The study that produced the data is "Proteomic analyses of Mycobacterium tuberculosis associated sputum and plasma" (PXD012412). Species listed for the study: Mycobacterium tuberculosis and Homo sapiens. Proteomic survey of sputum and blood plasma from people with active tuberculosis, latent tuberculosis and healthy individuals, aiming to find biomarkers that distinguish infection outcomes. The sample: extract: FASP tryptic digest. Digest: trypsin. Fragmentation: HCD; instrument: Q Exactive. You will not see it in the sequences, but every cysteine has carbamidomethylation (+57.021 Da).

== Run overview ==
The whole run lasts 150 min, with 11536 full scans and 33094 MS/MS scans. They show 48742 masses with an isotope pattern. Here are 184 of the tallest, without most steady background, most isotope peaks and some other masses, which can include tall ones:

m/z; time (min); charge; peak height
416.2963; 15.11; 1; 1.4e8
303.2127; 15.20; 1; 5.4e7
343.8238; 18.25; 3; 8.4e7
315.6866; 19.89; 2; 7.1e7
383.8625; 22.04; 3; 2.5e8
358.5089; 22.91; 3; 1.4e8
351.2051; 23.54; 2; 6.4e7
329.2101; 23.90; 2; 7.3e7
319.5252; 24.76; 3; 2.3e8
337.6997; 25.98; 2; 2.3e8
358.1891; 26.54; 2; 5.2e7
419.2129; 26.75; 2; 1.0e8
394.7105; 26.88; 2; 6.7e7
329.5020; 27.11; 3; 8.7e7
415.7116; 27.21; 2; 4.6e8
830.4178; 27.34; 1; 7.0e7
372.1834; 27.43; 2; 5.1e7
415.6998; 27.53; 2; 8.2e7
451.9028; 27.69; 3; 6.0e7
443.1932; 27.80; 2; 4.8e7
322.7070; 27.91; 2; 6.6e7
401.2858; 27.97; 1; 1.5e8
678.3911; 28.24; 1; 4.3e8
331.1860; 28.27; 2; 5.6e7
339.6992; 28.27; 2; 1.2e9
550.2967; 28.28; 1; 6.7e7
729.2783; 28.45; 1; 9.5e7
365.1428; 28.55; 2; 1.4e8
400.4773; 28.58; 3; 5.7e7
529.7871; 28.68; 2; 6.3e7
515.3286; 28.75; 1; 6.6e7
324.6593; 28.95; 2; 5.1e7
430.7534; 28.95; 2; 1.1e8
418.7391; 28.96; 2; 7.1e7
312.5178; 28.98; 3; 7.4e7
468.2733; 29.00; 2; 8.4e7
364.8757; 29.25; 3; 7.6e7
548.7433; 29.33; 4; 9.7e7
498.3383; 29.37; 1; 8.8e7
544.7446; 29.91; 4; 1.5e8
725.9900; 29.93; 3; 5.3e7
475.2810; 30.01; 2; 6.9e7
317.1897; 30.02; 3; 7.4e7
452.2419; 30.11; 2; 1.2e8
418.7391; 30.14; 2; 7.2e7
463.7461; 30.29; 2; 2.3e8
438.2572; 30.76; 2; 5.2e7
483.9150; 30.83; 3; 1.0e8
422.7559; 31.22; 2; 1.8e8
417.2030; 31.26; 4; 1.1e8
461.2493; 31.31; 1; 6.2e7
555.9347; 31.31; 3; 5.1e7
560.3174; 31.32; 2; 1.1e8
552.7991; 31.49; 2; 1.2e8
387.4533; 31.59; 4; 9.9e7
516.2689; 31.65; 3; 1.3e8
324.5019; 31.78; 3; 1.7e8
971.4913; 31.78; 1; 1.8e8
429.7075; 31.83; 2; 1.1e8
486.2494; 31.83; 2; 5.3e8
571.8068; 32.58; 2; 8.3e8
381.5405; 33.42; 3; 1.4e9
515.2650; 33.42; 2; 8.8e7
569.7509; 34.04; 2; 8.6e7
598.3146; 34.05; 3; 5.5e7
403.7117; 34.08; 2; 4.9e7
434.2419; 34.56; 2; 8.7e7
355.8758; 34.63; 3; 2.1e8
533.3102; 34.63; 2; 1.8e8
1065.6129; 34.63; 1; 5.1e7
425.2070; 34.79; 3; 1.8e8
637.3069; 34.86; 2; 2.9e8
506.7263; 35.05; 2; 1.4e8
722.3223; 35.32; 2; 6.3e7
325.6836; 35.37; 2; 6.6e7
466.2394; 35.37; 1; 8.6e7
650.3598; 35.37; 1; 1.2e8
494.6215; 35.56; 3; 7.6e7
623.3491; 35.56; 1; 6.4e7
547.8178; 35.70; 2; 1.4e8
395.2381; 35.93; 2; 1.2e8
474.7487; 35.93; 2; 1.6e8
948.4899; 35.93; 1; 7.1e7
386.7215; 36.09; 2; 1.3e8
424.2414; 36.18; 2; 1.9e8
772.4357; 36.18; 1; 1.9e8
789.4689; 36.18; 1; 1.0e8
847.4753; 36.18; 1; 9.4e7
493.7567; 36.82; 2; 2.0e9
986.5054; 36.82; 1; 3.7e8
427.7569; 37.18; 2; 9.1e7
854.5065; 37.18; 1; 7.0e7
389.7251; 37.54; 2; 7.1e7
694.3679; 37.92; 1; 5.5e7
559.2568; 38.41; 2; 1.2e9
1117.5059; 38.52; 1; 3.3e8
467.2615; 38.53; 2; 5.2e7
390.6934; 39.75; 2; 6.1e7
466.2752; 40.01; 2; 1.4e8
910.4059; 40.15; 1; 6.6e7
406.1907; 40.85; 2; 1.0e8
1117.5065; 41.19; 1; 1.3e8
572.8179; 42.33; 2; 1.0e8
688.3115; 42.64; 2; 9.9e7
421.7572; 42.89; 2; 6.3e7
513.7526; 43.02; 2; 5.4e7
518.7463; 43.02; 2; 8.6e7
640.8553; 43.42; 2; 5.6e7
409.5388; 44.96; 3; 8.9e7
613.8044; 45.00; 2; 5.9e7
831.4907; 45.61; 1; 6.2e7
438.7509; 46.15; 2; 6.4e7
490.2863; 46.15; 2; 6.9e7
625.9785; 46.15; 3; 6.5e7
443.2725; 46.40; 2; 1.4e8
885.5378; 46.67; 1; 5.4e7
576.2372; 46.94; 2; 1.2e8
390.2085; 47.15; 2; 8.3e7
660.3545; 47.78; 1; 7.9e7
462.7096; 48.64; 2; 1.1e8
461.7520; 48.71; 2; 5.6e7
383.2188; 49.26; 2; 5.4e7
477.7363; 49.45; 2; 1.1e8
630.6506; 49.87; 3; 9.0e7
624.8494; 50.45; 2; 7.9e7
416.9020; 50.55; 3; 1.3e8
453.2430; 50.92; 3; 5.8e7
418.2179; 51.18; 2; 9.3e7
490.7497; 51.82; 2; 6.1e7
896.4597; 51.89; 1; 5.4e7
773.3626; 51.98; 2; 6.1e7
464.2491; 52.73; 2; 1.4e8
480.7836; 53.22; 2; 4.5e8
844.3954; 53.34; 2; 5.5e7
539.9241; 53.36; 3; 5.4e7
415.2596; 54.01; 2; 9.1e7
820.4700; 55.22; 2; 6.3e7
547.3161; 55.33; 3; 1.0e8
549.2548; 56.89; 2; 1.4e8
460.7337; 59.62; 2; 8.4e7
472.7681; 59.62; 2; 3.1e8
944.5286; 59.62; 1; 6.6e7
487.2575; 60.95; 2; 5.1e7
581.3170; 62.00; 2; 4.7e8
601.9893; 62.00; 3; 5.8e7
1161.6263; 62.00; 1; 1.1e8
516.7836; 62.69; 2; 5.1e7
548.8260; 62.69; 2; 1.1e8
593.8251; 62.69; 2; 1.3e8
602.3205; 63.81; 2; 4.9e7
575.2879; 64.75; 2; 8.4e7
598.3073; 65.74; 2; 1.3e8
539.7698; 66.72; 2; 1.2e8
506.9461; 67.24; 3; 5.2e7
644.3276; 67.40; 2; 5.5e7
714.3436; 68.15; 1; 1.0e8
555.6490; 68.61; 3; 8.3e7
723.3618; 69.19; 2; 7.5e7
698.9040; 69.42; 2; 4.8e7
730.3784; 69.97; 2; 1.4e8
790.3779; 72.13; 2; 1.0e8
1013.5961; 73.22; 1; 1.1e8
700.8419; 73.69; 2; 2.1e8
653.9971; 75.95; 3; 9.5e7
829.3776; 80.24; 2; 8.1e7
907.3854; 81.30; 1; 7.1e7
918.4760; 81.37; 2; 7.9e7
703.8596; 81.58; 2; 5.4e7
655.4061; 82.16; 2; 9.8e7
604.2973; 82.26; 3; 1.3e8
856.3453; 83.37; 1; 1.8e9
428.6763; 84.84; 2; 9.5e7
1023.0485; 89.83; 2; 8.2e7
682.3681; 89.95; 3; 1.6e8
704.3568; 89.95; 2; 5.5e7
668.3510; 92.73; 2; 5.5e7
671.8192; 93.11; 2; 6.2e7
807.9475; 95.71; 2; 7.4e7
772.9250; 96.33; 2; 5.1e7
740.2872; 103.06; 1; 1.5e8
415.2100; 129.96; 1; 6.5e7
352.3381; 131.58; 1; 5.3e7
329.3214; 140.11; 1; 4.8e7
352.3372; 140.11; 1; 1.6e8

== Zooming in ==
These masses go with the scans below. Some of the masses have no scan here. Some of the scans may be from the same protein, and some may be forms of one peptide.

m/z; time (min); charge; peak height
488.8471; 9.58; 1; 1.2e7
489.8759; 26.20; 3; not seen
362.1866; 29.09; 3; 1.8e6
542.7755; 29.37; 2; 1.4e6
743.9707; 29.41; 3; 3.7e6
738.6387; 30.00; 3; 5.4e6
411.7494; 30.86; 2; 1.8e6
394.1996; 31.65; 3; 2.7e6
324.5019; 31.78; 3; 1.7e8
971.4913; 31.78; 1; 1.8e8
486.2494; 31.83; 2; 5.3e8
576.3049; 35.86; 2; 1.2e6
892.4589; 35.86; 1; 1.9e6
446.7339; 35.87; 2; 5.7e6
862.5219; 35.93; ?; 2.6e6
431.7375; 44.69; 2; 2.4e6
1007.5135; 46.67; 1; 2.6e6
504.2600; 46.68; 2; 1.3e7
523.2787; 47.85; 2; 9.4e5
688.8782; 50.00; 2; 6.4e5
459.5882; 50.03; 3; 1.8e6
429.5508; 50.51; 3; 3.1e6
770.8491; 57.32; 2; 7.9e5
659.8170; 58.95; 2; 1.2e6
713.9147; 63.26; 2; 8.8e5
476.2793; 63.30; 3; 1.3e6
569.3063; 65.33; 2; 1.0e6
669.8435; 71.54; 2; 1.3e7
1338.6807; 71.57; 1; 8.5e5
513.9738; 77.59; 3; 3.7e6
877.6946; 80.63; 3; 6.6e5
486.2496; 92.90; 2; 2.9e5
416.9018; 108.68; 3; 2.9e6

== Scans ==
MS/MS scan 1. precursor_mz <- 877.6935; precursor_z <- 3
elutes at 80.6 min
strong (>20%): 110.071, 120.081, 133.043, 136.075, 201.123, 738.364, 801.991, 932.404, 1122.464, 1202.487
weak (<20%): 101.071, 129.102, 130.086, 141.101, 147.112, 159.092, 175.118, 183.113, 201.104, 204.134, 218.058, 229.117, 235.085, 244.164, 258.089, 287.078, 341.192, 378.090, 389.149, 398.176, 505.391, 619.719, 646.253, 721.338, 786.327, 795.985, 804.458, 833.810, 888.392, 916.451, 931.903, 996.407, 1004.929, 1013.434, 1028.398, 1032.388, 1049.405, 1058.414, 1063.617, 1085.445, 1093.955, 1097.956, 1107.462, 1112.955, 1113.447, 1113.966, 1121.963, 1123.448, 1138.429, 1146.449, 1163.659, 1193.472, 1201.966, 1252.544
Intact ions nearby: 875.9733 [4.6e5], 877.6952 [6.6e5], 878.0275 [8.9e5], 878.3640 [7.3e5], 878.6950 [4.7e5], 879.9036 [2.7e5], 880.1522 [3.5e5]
Interpreted peaks:
147.112: y1+
204.134: y2+
341.192: y3+
738.364: y6+
888.392: y16++
931.903: y17++
1013.434: y18++
1121.963: y20++
1201.966: y21++
229.117: b2+
389.149: b3+
129.102: y1-H2O+
130.086: y1-NH3+
721.338: y6-NH3+
786.327: y14-H2O++
1004.929: y18-NH3++
1112.955: y20-H2O++
1113.447: y20-NH3++
1193.472: y21-NH3++
201.123: a2+
218.058: internal-CG
378.090: internal-CGC
110.071: imm H
133.043: imm C(cam)
136.075: imm Y
159.092: imm W
932.404: y17++ iso1
1122.464: y20++ iso1
Suggested sequence: DLCGCYSVSSVLPGCAEPWNHGK + a calcium ion in place of two protons (+37.947 Da) (site open)
Match confidence: 40%
Protein: Immunoglobulin heavy constant alpha 1 (IGHA1, P01876), if the peptide is right

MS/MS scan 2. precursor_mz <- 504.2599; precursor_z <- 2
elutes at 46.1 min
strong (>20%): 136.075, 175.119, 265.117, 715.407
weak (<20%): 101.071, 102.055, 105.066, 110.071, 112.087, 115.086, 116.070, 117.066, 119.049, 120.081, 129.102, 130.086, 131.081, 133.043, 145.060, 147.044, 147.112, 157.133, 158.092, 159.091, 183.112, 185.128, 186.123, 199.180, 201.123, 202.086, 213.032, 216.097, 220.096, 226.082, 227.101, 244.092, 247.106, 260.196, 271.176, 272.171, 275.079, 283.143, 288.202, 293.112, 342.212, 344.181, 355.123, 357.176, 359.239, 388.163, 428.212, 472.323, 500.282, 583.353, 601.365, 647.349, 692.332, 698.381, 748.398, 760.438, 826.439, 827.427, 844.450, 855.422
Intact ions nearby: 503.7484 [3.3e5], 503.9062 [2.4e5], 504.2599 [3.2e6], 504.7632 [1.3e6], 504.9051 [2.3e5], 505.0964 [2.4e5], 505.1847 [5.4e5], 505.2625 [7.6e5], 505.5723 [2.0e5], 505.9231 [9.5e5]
Interpreted peaks:
175.119: y1+
288.202: y2+
359.239: y3+
472.323: y4+
601.365: y5+
715.407: y6+
844.450: y7+
293.112: b2+
158.092: y1-NH3+
271.176: y2-NH3+
342.212: y3-NH3+
583.353: y5-H2O+
698.381: y6-NH3+
826.439: y7-H2O+
827.427: y7-NH3+
265.117: a2+
157.133: internal-LA-CO
185.128: internal-LA
216.097: internal-EN-CO
226.082: internal-EN-H2O
244.092: internal-EN
357.176: internal-NEL
428.212: internal-NELA
102.055: imm E
112.087: imm R-NH3
136.075: imm Y
Suggested sequence: YENELALR
Match confidence: 99%
Protein: Keratin, type I cytoskeletal 13 (KRT13, P13646) (or a close relative), a common contaminant

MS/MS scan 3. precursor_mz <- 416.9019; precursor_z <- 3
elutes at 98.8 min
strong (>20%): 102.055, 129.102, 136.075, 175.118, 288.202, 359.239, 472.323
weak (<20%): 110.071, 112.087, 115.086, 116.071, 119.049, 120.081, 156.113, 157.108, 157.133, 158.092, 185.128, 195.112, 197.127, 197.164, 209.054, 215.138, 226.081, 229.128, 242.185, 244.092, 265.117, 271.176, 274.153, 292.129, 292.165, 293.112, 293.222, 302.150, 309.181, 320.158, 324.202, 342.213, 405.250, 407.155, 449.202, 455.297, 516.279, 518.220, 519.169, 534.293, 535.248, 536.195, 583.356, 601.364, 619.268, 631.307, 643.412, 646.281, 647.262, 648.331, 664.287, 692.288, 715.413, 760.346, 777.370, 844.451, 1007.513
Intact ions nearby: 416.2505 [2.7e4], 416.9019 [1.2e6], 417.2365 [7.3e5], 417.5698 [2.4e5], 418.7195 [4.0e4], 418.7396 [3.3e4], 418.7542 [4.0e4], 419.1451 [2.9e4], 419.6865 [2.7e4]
Against scan 2, this peptide measures about 241.18 Da heavier. Recurring here: scan 2's y1+, y2+, y3+, y4+, y5+, y6+ and y7+. Shifted by that mass: scan 2's b2+ to 534.293 (b4+ here).
Interpreted peaks:
175.118: y1+
288.202: y2+
359.239: y3+
472.323: y4+
601.364: y5+
715.413: y6+
844.451: y7+
1007.513: y8+
242.185: b2+
405.250: b3+
534.293: b4+
648.331: b5+
777.370: b6+
157.108: y1-H2O+
158.092: y1-NH3+
271.176: y2-NH3+
342.213: y3-NH3+
455.297: y4-NH3+
583.356: y5-H2O+
516.279: b4-H2O+
631.307: b5-NH3+
760.346: b6-NH3+
157.133: internal-LA-CO
185.128: internal-LA
226.081: internal-EN-H2O
244.092: internal-EN
265.117: internal-YE-CO
292.165: internal-KY
293.112: internal-YE
407.155: internal-YEN
535.248: internal-KYEN
536.195: internal-YENE
102.055: imm E
112.087: imm R-NH3
136.075: imm Y
Suggested sequence: LKYENELALR
Match confidence: 95%
Protein: Keratin, type I cytoskeletal 13 (KRT13, P13646) (or a close relative), a common contaminant

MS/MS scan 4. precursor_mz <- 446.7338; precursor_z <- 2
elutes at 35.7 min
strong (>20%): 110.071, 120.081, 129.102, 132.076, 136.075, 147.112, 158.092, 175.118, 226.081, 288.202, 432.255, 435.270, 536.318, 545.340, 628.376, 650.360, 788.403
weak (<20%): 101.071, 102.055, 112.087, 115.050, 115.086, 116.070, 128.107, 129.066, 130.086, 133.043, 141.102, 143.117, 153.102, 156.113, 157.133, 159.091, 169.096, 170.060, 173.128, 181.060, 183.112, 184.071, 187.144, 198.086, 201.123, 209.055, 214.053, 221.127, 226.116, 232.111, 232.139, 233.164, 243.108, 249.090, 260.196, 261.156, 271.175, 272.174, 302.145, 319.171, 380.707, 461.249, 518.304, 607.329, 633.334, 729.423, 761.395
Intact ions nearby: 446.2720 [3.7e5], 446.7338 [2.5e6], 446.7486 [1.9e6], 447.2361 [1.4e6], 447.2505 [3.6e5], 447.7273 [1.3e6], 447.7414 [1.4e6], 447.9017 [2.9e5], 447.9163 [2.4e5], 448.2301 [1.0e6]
Interpreted peaks:
175.118: y1+
288.202: y2+
435.270: y3+
536.318: y4+
650.360: y5+
243.108: b2+
158.092: y1-NH3+
271.175: y2-NH3+
518.304: y4-H2O+
633.334: y5-NH3+
761.395: y6-NH3+
380.707: y6-H2O++
226.081: b2-NH3+
101.071: imm Q
112.087: imm R-NH3
120.081: imm F
Suggested sequence: NQNTFLR
Match confidence: 99%
Protein: Eosinophil cationic protein (RNASE3, P12724)

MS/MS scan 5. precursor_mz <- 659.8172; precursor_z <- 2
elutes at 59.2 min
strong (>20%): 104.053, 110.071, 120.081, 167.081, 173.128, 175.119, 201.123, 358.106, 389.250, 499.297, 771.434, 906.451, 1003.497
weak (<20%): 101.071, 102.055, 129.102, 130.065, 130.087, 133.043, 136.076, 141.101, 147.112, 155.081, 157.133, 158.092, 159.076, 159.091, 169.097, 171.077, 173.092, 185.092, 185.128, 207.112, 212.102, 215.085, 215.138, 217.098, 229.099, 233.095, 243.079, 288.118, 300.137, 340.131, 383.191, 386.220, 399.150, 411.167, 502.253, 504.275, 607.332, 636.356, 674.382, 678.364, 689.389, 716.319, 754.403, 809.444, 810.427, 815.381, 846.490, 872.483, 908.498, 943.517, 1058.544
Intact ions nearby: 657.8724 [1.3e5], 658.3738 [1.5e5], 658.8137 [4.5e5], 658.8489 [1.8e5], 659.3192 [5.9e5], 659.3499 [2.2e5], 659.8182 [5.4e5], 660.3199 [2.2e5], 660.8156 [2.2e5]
Interpreted peaks:
175.119: y1+
389.250: y3+
504.275: y4+
674.382: y6+
771.434: y7+
386.220: y7++
872.483: y8+
943.517: y9+
1058.544: y10+
158.092: y1-NH3+
754.403: y7-NH3+
243.079: b2-H2O+
358.106: b3-H2O+
102.055: a1+
233.095: a2+
288.118: internal-DAT
383.191: internal-PGID
104.053: imm M
Suggested sequence: EMDATPGIDLTR
Match confidence: 99%
Protein: Keratin, type I cytoskeletal 13 (KRT13, P13646) (or a close relative), a common contaminant

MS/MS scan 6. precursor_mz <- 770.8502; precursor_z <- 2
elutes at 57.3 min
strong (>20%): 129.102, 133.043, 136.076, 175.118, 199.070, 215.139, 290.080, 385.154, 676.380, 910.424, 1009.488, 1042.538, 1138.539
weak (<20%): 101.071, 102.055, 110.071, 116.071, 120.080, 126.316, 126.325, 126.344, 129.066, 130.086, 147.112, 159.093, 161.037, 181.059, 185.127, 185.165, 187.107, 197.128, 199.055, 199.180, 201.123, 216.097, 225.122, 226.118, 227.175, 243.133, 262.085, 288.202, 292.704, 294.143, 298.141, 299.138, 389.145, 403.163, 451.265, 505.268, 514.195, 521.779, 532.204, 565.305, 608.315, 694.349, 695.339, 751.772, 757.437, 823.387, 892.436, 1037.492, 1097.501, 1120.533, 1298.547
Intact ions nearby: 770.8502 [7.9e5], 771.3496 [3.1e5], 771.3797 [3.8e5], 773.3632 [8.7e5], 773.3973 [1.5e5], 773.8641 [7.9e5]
Interpreted peaks:
175.118: y1+
288.202: y2+
451.265: y3+
565.305: y4+
694.349: y5+
823.387: y6+
910.424: y7+
1009.488: y8+
1138.539: y9+
243.133: b2+
403.163: b3+
532.204: b4+
1120.533: y9-H2O+
225.122: b2-H2O+
385.154: b3-H2O+
514.195: b4-H2O+
102.055: a1+
215.139: a2+
187.107: internal-VS
262.085: internal-CE-CO
290.080: internal-CE
389.145: internal-CEV
133.043: imm C(cam)
136.076: imm Y
Suggested sequence: EICEVSEENYIR
Match confidence: 99%
Protein: Transcobalamin-1 (TCN1, P20061)

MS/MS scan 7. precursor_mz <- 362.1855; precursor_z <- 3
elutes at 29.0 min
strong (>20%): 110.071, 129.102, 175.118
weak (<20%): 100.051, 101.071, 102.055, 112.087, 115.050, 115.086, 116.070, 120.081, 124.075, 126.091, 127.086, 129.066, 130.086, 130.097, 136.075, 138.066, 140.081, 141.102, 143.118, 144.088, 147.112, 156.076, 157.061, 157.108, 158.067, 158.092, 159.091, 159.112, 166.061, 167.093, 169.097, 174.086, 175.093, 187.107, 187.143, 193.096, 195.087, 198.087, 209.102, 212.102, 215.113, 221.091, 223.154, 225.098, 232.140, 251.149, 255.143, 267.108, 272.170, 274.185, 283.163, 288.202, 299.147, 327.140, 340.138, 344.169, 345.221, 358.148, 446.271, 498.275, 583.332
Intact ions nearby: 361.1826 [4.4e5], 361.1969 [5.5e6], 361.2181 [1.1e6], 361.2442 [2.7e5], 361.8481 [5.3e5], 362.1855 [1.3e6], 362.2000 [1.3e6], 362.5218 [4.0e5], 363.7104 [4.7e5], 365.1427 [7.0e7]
Interpreted peaks:
175.118: y1+
232.140: y2+
345.221: y3+
446.271: y4+
583.332: y5+
157.108: y1-H2O+
158.092: y1-NH3+
215.113: y2-NH3+
283.163: y5-H2O++
174.086: a2+
159.112: internal-SV-CO
169.097: internal-SV-H2O
187.107: internal-SV
225.098: internal-SH
110.071: imm H
112.087: imm R-NH3
Suggested sequence: NSVNSHTIGR
Match confidence: 98%
Protein: Protein-glutamine gamma-glutamyltransferase E (TGM3, Q08188)

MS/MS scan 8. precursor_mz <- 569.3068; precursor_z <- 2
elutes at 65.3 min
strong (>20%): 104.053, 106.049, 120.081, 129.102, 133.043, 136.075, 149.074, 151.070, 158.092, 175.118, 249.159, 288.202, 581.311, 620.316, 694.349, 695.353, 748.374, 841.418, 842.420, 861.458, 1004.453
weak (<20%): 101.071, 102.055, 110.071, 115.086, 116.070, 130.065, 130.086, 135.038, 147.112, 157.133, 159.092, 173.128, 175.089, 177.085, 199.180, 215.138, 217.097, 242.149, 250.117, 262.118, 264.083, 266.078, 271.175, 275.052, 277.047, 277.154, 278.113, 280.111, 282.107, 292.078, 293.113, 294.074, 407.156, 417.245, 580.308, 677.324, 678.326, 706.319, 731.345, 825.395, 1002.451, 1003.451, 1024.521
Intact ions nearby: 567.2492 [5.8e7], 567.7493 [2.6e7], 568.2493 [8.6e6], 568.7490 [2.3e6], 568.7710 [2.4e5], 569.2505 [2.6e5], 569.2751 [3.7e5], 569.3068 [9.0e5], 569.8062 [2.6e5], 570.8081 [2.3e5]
Interpreted peaks:
175.118: y1+
288.202: y2+
620.316: y5+
748.374: y6+
861.458: y7+
1024.521: y8+
277.154: b2+
158.092: y1-NH3+
271.175: y2-NH3+
731.345: y6-NH3+
249.159: a2+
101.071: imm Q
104.053: imm M
136.075: imm Y
Suggested sequence: LYLQMNSLR
Match confidence: 99%
Protein: Immunoglobulin heavy variable 3-7 (IGHV3-7, P01780) (or a close relative)

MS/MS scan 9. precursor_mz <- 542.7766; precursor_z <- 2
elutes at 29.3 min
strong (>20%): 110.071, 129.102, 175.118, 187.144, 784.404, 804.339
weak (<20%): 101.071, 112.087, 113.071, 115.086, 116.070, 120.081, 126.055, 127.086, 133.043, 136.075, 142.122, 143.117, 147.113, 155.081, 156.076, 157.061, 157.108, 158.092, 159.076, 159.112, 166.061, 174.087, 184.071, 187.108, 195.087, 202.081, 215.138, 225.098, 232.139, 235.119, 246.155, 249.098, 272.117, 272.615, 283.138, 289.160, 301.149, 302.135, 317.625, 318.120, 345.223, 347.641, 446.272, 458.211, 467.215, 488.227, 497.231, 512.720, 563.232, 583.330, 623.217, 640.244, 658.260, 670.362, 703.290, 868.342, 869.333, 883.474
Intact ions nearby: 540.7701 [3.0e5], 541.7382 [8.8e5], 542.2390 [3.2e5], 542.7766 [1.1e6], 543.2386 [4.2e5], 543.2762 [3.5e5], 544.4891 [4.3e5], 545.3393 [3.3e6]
The same neutral mass as scan 7, at another charge and at about the same time. Recurring here: scan 7's y1+, y2+, y3+, y4+ and y5+.
Interpreted peaks:
175.118: y1+
232.139: y2+
345.223: y3+
446.272: y4+
583.330: y5+
670.362: y6+
784.404: y7+
883.474: y8+
202.081: b2+
301.149: b3+
157.108: y1-H2O+
158.092: y1-NH3+
184.071: b2-H2O+
283.138: b3-H2O+
174.087: a2+
110.071: imm H
112.087: imm R-NH3
Suggested sequence: NSVNSHTIGR
Match confidence: 99%
Protein: Protein-glutamine gamma-glutamyltransferase E (TGM3, Q08188)

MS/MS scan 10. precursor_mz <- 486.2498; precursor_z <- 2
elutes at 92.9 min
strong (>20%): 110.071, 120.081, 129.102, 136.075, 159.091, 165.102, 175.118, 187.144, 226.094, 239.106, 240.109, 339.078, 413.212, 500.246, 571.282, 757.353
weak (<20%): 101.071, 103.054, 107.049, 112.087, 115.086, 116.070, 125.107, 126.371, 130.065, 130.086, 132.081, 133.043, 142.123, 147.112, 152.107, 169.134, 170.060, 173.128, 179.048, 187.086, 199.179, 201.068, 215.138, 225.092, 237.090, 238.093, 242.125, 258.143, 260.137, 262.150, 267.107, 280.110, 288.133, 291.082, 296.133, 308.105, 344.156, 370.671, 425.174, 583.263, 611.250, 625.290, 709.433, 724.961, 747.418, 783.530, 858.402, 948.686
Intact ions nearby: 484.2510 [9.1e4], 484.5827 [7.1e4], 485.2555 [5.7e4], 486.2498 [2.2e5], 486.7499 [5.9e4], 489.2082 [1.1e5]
Interpreted peaks:
147.112: y1+
413.212: y3+
500.246: y4+
571.282: y5+
757.353: y6+
858.402: y7+
215.138: b2+
129.102: y1-H2O+
130.086: y1-NH3+
258.143: y2-H2O+
370.671: y6-NH3++
187.144: a2+
296.133: internal-ASH
425.174: internal-ASHE
110.071: imm H
159.091: imm W
Suggested sequence: LTWASHEK
Match confidence: 99%
Protein: Protein S100-A9 (S100A9, P06702)

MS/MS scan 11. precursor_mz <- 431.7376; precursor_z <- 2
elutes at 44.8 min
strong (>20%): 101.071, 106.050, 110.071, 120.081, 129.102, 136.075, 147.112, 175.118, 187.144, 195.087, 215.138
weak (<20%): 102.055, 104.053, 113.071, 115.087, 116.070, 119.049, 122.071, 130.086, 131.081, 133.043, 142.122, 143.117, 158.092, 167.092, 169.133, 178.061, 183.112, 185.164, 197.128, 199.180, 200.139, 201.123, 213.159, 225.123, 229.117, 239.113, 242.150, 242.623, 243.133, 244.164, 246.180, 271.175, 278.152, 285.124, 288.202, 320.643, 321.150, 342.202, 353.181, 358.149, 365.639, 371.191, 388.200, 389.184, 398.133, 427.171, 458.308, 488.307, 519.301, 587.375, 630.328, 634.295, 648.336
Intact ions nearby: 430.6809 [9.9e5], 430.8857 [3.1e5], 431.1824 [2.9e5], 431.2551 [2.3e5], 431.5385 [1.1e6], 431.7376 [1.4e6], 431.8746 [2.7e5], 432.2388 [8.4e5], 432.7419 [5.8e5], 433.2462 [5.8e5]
Interpreted peaks:
147.112: y1+
278.152: y2+
648.336: y5+
215.138: b2+
129.102: y1-H2O+
130.086: y1-NH3+
388.200: y3-H2O+
389.184: y3-NH3+
630.328: y5-H2O+
197.128: b2-H2O+
187.144: a2+
353.181: internal-ELQ-H2O
371.191: internal-ELQ
101.071: imm Q
102.055: imm E
104.053: imm M
Suggested sequence: TIELQMK
Match confidence: 95%
Protein: NADPH oxidase 2 (CYBB, P04839) (or a close relative)

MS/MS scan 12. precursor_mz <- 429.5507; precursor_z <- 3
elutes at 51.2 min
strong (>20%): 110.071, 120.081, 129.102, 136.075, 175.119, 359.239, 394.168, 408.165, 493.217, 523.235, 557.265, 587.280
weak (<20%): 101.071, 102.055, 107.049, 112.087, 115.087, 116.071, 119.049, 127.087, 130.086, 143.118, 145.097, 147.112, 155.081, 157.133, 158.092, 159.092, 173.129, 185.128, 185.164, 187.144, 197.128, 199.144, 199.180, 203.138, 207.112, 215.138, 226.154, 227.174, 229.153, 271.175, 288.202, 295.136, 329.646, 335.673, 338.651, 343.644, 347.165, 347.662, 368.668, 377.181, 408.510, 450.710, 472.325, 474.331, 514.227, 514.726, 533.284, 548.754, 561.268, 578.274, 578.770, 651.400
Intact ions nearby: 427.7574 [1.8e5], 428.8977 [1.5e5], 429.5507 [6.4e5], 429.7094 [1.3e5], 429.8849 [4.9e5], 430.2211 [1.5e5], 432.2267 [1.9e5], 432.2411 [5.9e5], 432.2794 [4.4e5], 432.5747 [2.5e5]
Against scan 3, this peptide measures about 37.95 Da heavier. The peaks in common include scan 3's y1+, y2+, y3+ and y4+.
Interpreted peaks:
175.119: y1+
288.202: y2+
359.239: y3+
472.325: y4+
523.235: y8++
587.280: y9++
343.644: b5++
408.165: b6++
158.092: y1-NH3+
271.175: y2-NH3+
514.227: y8-H2O++
578.274: y9-H2O++
578.770: y9-NH3++
102.055: imm E
112.087: imm R-NH3
136.075: imm Y
514.726: y8-H2O++ iso1
Suggested sequence: LKYENELALR and a calcium ion in place of two protons (+37.947 Da), position not fixed by the fragments
Match confidence: 90%
Protein: Keratin, type I cytoskeletal 13 (KRT13, P13646) (or a close relative), a common contaminant

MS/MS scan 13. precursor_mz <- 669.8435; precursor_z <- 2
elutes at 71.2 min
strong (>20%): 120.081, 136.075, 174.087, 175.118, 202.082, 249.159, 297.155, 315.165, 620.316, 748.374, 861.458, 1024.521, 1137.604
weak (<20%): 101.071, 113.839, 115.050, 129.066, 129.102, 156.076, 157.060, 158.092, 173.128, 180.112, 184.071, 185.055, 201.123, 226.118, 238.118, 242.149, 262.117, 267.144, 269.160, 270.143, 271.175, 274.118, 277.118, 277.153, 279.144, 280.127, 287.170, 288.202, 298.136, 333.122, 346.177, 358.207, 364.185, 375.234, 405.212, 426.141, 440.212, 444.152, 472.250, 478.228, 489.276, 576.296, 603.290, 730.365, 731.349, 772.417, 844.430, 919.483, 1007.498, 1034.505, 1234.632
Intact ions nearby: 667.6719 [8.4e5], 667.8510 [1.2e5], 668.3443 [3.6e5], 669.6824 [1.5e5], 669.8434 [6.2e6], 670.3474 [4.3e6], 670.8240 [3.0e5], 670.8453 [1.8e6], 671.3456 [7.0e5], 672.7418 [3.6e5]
Against scan 8, this peptide measures about 201.07 Da heavier. Recurring here: scan 8's y1+, y2+, y5+, y6+, y7+ and y8+. Shifted by that mass: that scan's b2+ to 478.228 (b4+ here).
Interpreted peaks:
175.118: y1+
288.202: y2+
375.234: y3+
489.276: y4+
620.316: y5+
748.374: y6+
861.458: y7+
1024.521: y8+
1137.604: y9+
202.082: b2+
315.165: b3+
478.228: b4+
158.092: y1-NH3+
271.175: y2-NH3+
358.207: y3-NH3+
472.250: y4-NH3+
603.290: y5-NH3+
730.365: y6-H2O+
731.349: y6-NH3+
844.430: y7-NH3+
1007.498: y8-NH3+
184.071: b2-H2O+
185.055: b2-NH3+
297.155: b3-H2O+
298.136: b3-NH3+
174.087: a2+
287.170: a3+
173.128: internal-SL-CO
201.123: internal-SL
242.149: internal-LQ
249.159: internal-LY-CO
277.153: internal-LY
333.122: internal-MNS
346.177: internal-SLY-H2O
364.185: internal-SLY
405.212: internal-YLQ
101.071: imm Q
136.075: imm Y
Suggested sequence: NSLYLQMNSLR
Match confidence: 99%
Protein: Immunoglobulin heavy variable 3-7 (IGHV3-7, P01780) (or a close relative)

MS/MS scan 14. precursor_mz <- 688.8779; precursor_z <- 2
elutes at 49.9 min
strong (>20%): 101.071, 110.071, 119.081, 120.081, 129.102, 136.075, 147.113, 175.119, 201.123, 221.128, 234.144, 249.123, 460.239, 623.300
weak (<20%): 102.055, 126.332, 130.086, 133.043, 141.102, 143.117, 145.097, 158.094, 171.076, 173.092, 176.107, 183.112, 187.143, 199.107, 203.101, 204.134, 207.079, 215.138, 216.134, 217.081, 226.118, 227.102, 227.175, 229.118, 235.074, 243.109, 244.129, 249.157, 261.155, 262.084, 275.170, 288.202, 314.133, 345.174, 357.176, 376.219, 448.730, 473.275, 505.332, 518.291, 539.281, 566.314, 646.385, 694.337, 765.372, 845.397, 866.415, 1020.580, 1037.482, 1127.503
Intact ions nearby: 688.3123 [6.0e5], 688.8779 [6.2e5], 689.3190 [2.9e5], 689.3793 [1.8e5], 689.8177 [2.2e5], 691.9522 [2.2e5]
Interpreted peaks:
147.113: y1+
261.155: y2+
518.291: y4+
646.385: y5+
1020.580: y8+
229.118: b2+
357.176: b3+
129.102: y1-H2O+
130.086: y1-NH3+
244.129: y2-NH3+
566.314: y9-NH3++
201.123: a2+
101.071: imm Q
102.055: imm E
120.081: imm F
Suggested sequence: DLQNFLKKENK
Match confidence: 99%
Protein: Protein S100-A9 (S100A9, P06702)
Looks chimeric with: TFTCTAAYPESK, 2+, precursor 688.31. Ions: y2+ 234.144, b2+ 249.123, y4+ 460.239, y5+ 623.300, y6+ 694.337, y7+ 765.372, y10+ 1127.503

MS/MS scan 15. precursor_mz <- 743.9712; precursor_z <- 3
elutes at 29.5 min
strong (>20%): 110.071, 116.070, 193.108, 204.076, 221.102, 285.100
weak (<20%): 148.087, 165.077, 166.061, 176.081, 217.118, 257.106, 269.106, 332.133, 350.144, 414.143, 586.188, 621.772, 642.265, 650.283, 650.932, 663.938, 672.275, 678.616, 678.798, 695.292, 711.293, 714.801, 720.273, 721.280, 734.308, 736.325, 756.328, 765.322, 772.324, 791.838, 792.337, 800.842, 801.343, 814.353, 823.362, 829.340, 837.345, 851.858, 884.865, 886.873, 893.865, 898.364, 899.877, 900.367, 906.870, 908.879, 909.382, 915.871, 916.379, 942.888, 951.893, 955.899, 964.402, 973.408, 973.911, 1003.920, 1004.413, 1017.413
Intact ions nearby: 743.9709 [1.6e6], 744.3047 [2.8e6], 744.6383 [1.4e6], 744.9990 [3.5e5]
Interpreted peaks:
116.070: y1+
217.118: y2+
908.879: y18++
973.408: y19++
285.100: b2+
414.143: b3+
586.188: b5+
814.353: y16-NH3++
899.877: y18-H2O++
900.367: y18-NH3++
964.402: y19-H2O++
221.102: b2-CH4SO+
350.144: b3-CH4SO+
801.343: b15-H2O++
886.873: b17-NH3++
257.106: a2+
110.071: imm H
909.382: y18++ iso1
973.911: y19++ iso1
Suggested sequence: M(ox)HEGDEGPGHHHKPGLGEGTP with a calcium ion in place of two protons (+37.947 Da); the site is not settled
Match confidence: 40%
Protein: Protein S100-A9 (S100A9, P06702), if the peptide is right

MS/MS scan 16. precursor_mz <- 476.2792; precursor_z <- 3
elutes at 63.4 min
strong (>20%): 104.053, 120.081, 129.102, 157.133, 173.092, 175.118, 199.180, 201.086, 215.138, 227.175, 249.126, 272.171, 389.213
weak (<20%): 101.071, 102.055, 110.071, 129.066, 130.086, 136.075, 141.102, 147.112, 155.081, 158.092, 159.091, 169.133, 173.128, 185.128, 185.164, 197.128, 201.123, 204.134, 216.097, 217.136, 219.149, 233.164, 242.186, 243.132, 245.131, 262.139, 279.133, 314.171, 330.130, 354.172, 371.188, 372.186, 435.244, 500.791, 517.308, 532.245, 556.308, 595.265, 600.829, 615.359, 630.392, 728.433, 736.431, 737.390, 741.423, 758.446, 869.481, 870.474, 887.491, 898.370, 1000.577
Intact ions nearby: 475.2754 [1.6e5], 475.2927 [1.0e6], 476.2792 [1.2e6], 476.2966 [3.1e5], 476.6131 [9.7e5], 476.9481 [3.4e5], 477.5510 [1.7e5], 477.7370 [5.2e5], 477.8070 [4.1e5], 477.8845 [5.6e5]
Interpreted peaks:
147.112: y1+
204.134: y2+
389.213: y4+
517.308: y5+
630.392: y6+
758.446: y7+
887.491: y8+
1000.577: y9+
500.791: y9++
600.829: y11++
227.175: b2+
129.102: y1-H2O+
130.086: y1-NH3+
372.186: y4-NH3+
741.423: y7-NH3+
869.481: y8-H2O+
435.244: y8-H2O++
556.308: y10-H2O++
199.180: a2+
314.171: internal-LAE
101.071: imm Q
102.055: imm E
Suggested sequence: LLAELEQLKGQGK
Match confidence: 99%
Protein: Vimentin (VIM, P08670)

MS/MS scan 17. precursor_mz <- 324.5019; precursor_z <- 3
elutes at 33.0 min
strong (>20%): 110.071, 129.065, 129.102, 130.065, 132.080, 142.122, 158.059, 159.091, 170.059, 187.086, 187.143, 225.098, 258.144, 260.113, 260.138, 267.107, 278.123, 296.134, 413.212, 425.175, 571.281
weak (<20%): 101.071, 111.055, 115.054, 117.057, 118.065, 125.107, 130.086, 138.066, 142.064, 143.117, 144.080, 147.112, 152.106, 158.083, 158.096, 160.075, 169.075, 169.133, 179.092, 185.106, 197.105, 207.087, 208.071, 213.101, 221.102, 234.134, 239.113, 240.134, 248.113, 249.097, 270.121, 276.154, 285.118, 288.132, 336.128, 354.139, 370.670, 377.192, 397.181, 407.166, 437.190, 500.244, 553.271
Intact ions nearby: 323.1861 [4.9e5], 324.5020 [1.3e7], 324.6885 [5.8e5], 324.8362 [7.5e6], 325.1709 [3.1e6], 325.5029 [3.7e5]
Same neutral mass as scan 10, in a different charge state, but 60 min earlier. Shared peaks include scan 10's y1+, y3+, y4+ and y5+.
Interpreted peaks:
147.112: y1+
276.154: y2+
413.212: y3+
500.244: y4+
571.281: y5+
129.102: y1-H2O+
130.086: y1-NH3+
258.144: y2-H2O+
553.271: y5-H2O+
370.670: y6-NH3++
187.143: a2+
278.123: internal-ASH-H2O
296.134: internal-ASH
336.128: internal-SHE-H2O
354.139: internal-SHE
425.175: internal-ASHE
110.071: imm H
159.091: imm W
Suggested sequence: LTWASHEK
Match confidence: 99%
Protein: Protein S100-A9 (S100A9, P06702)

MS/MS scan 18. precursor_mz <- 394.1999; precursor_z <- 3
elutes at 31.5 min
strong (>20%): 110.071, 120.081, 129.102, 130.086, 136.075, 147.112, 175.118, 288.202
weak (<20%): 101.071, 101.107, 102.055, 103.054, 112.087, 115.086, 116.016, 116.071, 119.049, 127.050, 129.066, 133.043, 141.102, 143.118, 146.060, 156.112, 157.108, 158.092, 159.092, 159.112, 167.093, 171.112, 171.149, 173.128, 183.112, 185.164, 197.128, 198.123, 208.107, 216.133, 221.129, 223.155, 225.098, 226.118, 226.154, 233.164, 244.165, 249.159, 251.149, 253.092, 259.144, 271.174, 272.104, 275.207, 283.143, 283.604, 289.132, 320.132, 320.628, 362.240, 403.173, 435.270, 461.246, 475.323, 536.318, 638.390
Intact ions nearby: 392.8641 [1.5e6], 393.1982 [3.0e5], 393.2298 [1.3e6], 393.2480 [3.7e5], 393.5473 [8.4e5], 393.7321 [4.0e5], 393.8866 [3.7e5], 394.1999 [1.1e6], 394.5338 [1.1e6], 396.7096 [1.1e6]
Against scan 4, the neutral mass is about 288.12 Da heavier. The peaks in common include that scan's y1+, y2+, y3+ and y4+.
Interpreted peaks:
175.118: y1+
288.202: y2+
435.270: y3+
536.318: y4+
289.132: b2+
403.173: b3+
157.108: y1-H2O+
158.092: y1-NH3+
271.174: y2-NH3+
272.104: b2-NH3+
133.043: a1+
101.071: imm Q
101.107: imm K
112.087: imm R-NH3
120.081: imm F
Suggested sequence: CKNQNTFLR
Match confidence: 98%
Protein: Eosinophil cationic protein (RNASE3, P12724)

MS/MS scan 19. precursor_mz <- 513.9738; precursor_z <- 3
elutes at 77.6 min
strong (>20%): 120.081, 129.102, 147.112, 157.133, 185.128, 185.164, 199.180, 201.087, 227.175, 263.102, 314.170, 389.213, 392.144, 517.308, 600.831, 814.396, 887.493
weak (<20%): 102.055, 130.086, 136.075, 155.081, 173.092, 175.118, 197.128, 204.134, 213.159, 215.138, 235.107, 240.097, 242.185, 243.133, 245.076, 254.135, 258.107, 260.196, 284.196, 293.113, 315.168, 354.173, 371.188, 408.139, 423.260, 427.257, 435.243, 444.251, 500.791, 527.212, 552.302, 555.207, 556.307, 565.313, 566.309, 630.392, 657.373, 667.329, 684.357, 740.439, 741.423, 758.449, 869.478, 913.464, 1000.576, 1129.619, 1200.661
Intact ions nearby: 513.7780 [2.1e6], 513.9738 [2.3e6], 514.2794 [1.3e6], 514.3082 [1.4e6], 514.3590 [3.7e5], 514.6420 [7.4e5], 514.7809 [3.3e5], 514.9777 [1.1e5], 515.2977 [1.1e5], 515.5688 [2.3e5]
Compared with scan 16, the neutral mass is about 113.08 Da heavier. The peaks in common include scan 16's y4+, y5+, y6+, y7+, y8+, y9+, y9++ and y11++.
Interpreted peaks:
147.112: y1+
204.134: y2+
389.213: y4+
517.308: y5+
630.392: y6+
758.449: y7+
887.493: y8+
444.251: y8++
1000.576: y9+
500.791: y9++
1129.619: y10+
565.313: y10++
1200.661: y11+
600.831: y11++
657.373: y12++
227.175: b2+
129.102: y1-H2O+
130.086: y1-NH3+
315.168: y3-NH3+
741.423: y7-NH3+
869.478: y8-H2O+
435.243: y8-H2O++
556.307: y10-H2O++
199.180: a2+
157.133: internal-LA-CO
173.092: internal-AE-CO
185.128: internal-LA
201.087: internal-AE
215.138: internal-EL-CO
240.097: internal-EQ-H2O
242.185: internal-LK
243.133: internal-EL
258.107: internal-EQ
314.170: internal-LAE
427.257: internal-LLAE
102.055: imm E
Suggested sequence: ILLAELEQLKGQGK
Match confidence: 99%
Protein: Vimentin (VIM, P08670)

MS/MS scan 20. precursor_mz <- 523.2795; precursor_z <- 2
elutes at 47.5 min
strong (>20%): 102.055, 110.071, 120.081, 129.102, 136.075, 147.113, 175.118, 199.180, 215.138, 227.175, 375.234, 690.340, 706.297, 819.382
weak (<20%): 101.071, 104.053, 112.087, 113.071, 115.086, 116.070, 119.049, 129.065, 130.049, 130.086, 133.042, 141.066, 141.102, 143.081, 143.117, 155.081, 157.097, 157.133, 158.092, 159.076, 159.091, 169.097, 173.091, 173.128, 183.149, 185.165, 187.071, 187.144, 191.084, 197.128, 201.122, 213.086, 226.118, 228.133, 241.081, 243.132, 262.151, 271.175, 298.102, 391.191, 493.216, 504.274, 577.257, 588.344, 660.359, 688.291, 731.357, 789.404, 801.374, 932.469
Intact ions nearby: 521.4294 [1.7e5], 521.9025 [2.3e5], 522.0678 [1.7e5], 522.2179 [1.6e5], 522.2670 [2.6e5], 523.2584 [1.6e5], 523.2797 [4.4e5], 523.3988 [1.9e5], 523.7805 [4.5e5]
Interpreted peaks:
375.234: y3+
504.274: y4+
690.340: y6+
819.382: y7+
932.469: y8+
227.175: b2+
271.175: y2-NH3+
801.374: y7-H2O+
199.180: a2+
102.055: imm E
112.087: imm R-NH3
Suggested sequence: LLEGEESRI
Match confidence: 99%
Protein: Vimentin (VIM, P08670) (or a close relative)

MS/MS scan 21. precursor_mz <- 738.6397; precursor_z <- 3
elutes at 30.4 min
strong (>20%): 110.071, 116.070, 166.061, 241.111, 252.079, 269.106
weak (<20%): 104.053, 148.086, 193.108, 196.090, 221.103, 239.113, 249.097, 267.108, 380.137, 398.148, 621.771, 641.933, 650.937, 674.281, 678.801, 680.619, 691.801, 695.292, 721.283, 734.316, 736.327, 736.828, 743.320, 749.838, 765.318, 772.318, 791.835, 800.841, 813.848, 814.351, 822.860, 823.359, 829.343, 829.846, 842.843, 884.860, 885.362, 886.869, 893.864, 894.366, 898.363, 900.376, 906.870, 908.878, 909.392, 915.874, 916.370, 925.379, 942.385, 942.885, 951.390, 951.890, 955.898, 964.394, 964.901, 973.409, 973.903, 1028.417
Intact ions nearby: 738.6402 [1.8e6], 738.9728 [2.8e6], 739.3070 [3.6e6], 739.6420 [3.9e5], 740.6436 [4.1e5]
Interpreted peaks:
116.070: y1+
765.318: y8+
822.860: y16++
908.878: y18++
973.409: y19++
269.106: b2+
398.148: b3+
749.838: y15-NH3++
813.848: y16-H2O++
814.351: y16-NH3++
900.376: y18-NH3++
964.394: y19-H2O++
964.901: y19-NH3++
380.137: b3-H2O+
241.111: a2+
239.113: internal-HE-CO
249.097: internal-HE-H2O
267.108: internal-HE
104.053: imm M
110.071: imm H
823.359: y16++ iso1
973.903: y19++ iso1
Suggested sequence: MHEGDEGPGHHHKPGLGEGTP with a calcium ion in place of two protons (+37.947 Da) (unlocalised)
Match confidence: 40%
Protein: Protein S100-A9 (S100A9, P06702), if the peptide is right

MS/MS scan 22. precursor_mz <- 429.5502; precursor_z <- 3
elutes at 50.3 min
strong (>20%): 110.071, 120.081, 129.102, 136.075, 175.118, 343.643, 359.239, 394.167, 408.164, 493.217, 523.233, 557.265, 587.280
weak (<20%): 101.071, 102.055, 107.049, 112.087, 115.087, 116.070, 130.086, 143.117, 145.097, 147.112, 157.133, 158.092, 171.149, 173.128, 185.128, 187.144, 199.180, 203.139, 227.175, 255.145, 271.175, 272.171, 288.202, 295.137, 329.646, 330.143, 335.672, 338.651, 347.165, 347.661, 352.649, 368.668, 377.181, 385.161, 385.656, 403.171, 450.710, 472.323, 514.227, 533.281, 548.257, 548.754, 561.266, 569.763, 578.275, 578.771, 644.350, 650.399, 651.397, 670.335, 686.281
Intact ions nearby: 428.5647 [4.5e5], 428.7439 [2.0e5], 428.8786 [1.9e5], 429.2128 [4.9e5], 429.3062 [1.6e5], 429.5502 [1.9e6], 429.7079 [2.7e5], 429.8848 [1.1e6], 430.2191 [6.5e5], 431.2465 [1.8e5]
Same precursor as scan 12. The peaks in common include scan 12's b5++, b6++, y1+, y2+, y3+, y4+, y8++ and y9++.
Interpreted peaks:
175.118: y1+
288.202: y2+
359.239: y3+
472.323: y4+
523.233: y8++
587.280: y9++
686.281: b5+
343.643: b5++
408.164: b6++
158.092: y1-NH3+
271.175: y2-NH3+
514.227: y8-H2O++
578.275: y9-H2O++
578.771: y9-NH3++
548.257: b9-NH3++
102.055: imm E
112.087: imm R-NH3
136.075: imm Y
548.754: b9-NH3++ iso1
Suggested sequence: LKYENELALR with a calcium ion in place of two protons (+37.947 Da) (unlocalised)
Match confidence: 90%
Protein: Keratin, type I cytoskeletal 13 (KRT13, P13646) (or a close relative), a common contaminant

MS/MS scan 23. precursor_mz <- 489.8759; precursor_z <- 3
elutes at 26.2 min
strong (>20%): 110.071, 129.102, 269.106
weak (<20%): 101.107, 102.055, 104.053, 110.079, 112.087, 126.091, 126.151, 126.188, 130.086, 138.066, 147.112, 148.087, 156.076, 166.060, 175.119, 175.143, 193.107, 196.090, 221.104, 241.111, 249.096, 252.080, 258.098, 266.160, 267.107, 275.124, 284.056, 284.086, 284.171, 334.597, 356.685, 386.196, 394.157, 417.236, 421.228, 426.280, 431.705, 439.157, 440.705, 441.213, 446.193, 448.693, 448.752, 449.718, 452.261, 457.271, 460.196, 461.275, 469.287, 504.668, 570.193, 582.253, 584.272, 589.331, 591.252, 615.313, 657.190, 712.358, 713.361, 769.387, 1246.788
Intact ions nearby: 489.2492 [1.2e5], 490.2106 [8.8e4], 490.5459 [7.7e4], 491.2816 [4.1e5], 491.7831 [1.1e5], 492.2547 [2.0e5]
Interpreted peaks:
147.112: y1+
284.171: y2+
421.228: y3+
615.313: y5+
712.358: y6+
356.685: y6++
769.387: y7+
449.718: y8++
446.193: y12+++
269.106: b2+
570.193: b5+
129.102: y1-H2O+
130.086: y1-NH3+
266.160: y2-H2O+
440.705: y8-H2O++
591.252: y11-H2O++
241.111: a2+
249.096: internal-HE-H2O
267.107: internal-HE
275.124: internal-HH
439.157: internal-HEGD
101.107: imm K
102.055: imm E
104.053: imm M
110.071: imm H
Suggested sequence: MHEGDEGPGHHHK
Match confidence: 99%
Protein: Protein S100-A9 (S100A9, P06702)

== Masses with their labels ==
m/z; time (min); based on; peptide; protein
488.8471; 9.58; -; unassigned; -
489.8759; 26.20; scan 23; MHEGDEGPGHHHK; S100A9
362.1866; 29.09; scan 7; NSVNSHTIGR; TGM3
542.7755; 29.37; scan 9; NSVNSHTIGR; TGM3
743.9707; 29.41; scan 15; M(ox)HEGDEGPGHHHKPGLGEGTP with a calcium ion in place of two protons (+37.947 Da); the site is not settled (only a guess); S100A9, if the peptide is right
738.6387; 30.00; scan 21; MHEGDEGPGHHHKPGLGEGTP with a calcium ion in place of two protons (+37.947 Da); the site is not settled (only a guess); S100A9, if the peptide is right
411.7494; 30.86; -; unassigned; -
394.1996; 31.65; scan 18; CKNQNTFLR; RNASE3
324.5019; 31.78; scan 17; LTWASHEK; S100A9
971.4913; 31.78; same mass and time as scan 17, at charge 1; LTWASHEK; S100A9
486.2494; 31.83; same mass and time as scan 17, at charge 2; LTWASHEK; S100A9
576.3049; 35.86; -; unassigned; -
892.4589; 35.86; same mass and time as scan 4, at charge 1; NQNTFLR; RNASE3
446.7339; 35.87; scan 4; NQNTFLR; RNASE3
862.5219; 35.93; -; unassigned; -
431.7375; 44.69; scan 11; TIELQMK; CYBB (or a close relative)
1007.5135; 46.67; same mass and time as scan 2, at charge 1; YENELALR; KRT13 (or a close relative), a contaminant
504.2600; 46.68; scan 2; YENELALR; KRT13 (or a close relative), a contaminant
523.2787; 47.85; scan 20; LLEGEESRI; VIM (or a close relative)
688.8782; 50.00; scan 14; DLQNFLKKENK; S100A9
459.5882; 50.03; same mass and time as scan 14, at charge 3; DLQNFLKKENK; S100A9
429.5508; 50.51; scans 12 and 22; LKYENELALR with a calcium ion in place of two protons (+37.947 Da) (unlocalised); KRT13 (or a close relative), a contaminant
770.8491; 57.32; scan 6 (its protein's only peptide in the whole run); EICEVSEENYIR; TCN1 (rests on one peptide)
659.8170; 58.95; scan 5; EMDATPGIDLTR; KRT13 (or a close relative), a contaminant
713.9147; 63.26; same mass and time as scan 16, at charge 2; LLAELEQLKGQGK; VIM
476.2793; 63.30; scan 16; LLAELEQLKGQGK; VIM
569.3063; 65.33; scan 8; LYLQMNSLR; IGHV3-7 (or a close relative)
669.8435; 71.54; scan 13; NSLYLQMNSLR; IGHV3-7 (or a close relative)
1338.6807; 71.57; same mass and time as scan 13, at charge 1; NSLYLQMNSLR; IGHV3-7 (or a close relative)
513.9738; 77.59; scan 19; ILLAELEQLKGQGK; VIM
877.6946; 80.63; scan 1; DLCGCYSVSSVLPGCAEPWNHGK + a calcium ion in place of two protons (+37.947 Da) (site open) (only a guess); IGHA1, if the peptide is right
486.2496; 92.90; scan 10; LTWASHEK; S100A9
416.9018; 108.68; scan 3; LKYENELALR; KRT13 (or a close relative), a contaminant

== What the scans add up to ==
- Scans 2, 3, 5, 12 and 22: 3 peptides of Keratin, type I cytoskeletal 13 (KRT13, P13646), a common contaminant. These scans cover residues 192-201 and 261-272 of its 458 residues. 2 of the peptides could also come from a close relative.
- Scans 4 and 18: 2 peptides of Eosinophil cationic protein (RNASE3, P12724). These scans cover residues 64-72 of its 160 residues.
- Scans 8 and 13: 2 peptides of Immunoglobulin heavy variable 3-7 (IGHV3-7, P01780). These scans cover residues 96-106 of its 117 residues. Each could also come from a close relative.
- Scans 10, 14, 17 and 23: 3 peptides of Protein S100-A9 (S100A9, P06702). These scans cover residues 44-54 and 86-106 of its 114 residues. Scans 15 and 21 may belong here too.
- Scans 16, 19 and 20: 3 peptides of Vimentin (VIM, P08670). These scans cover residues 130-143 and 403-411 of its 466 residues. 1 of the peptides could also come from a close relative.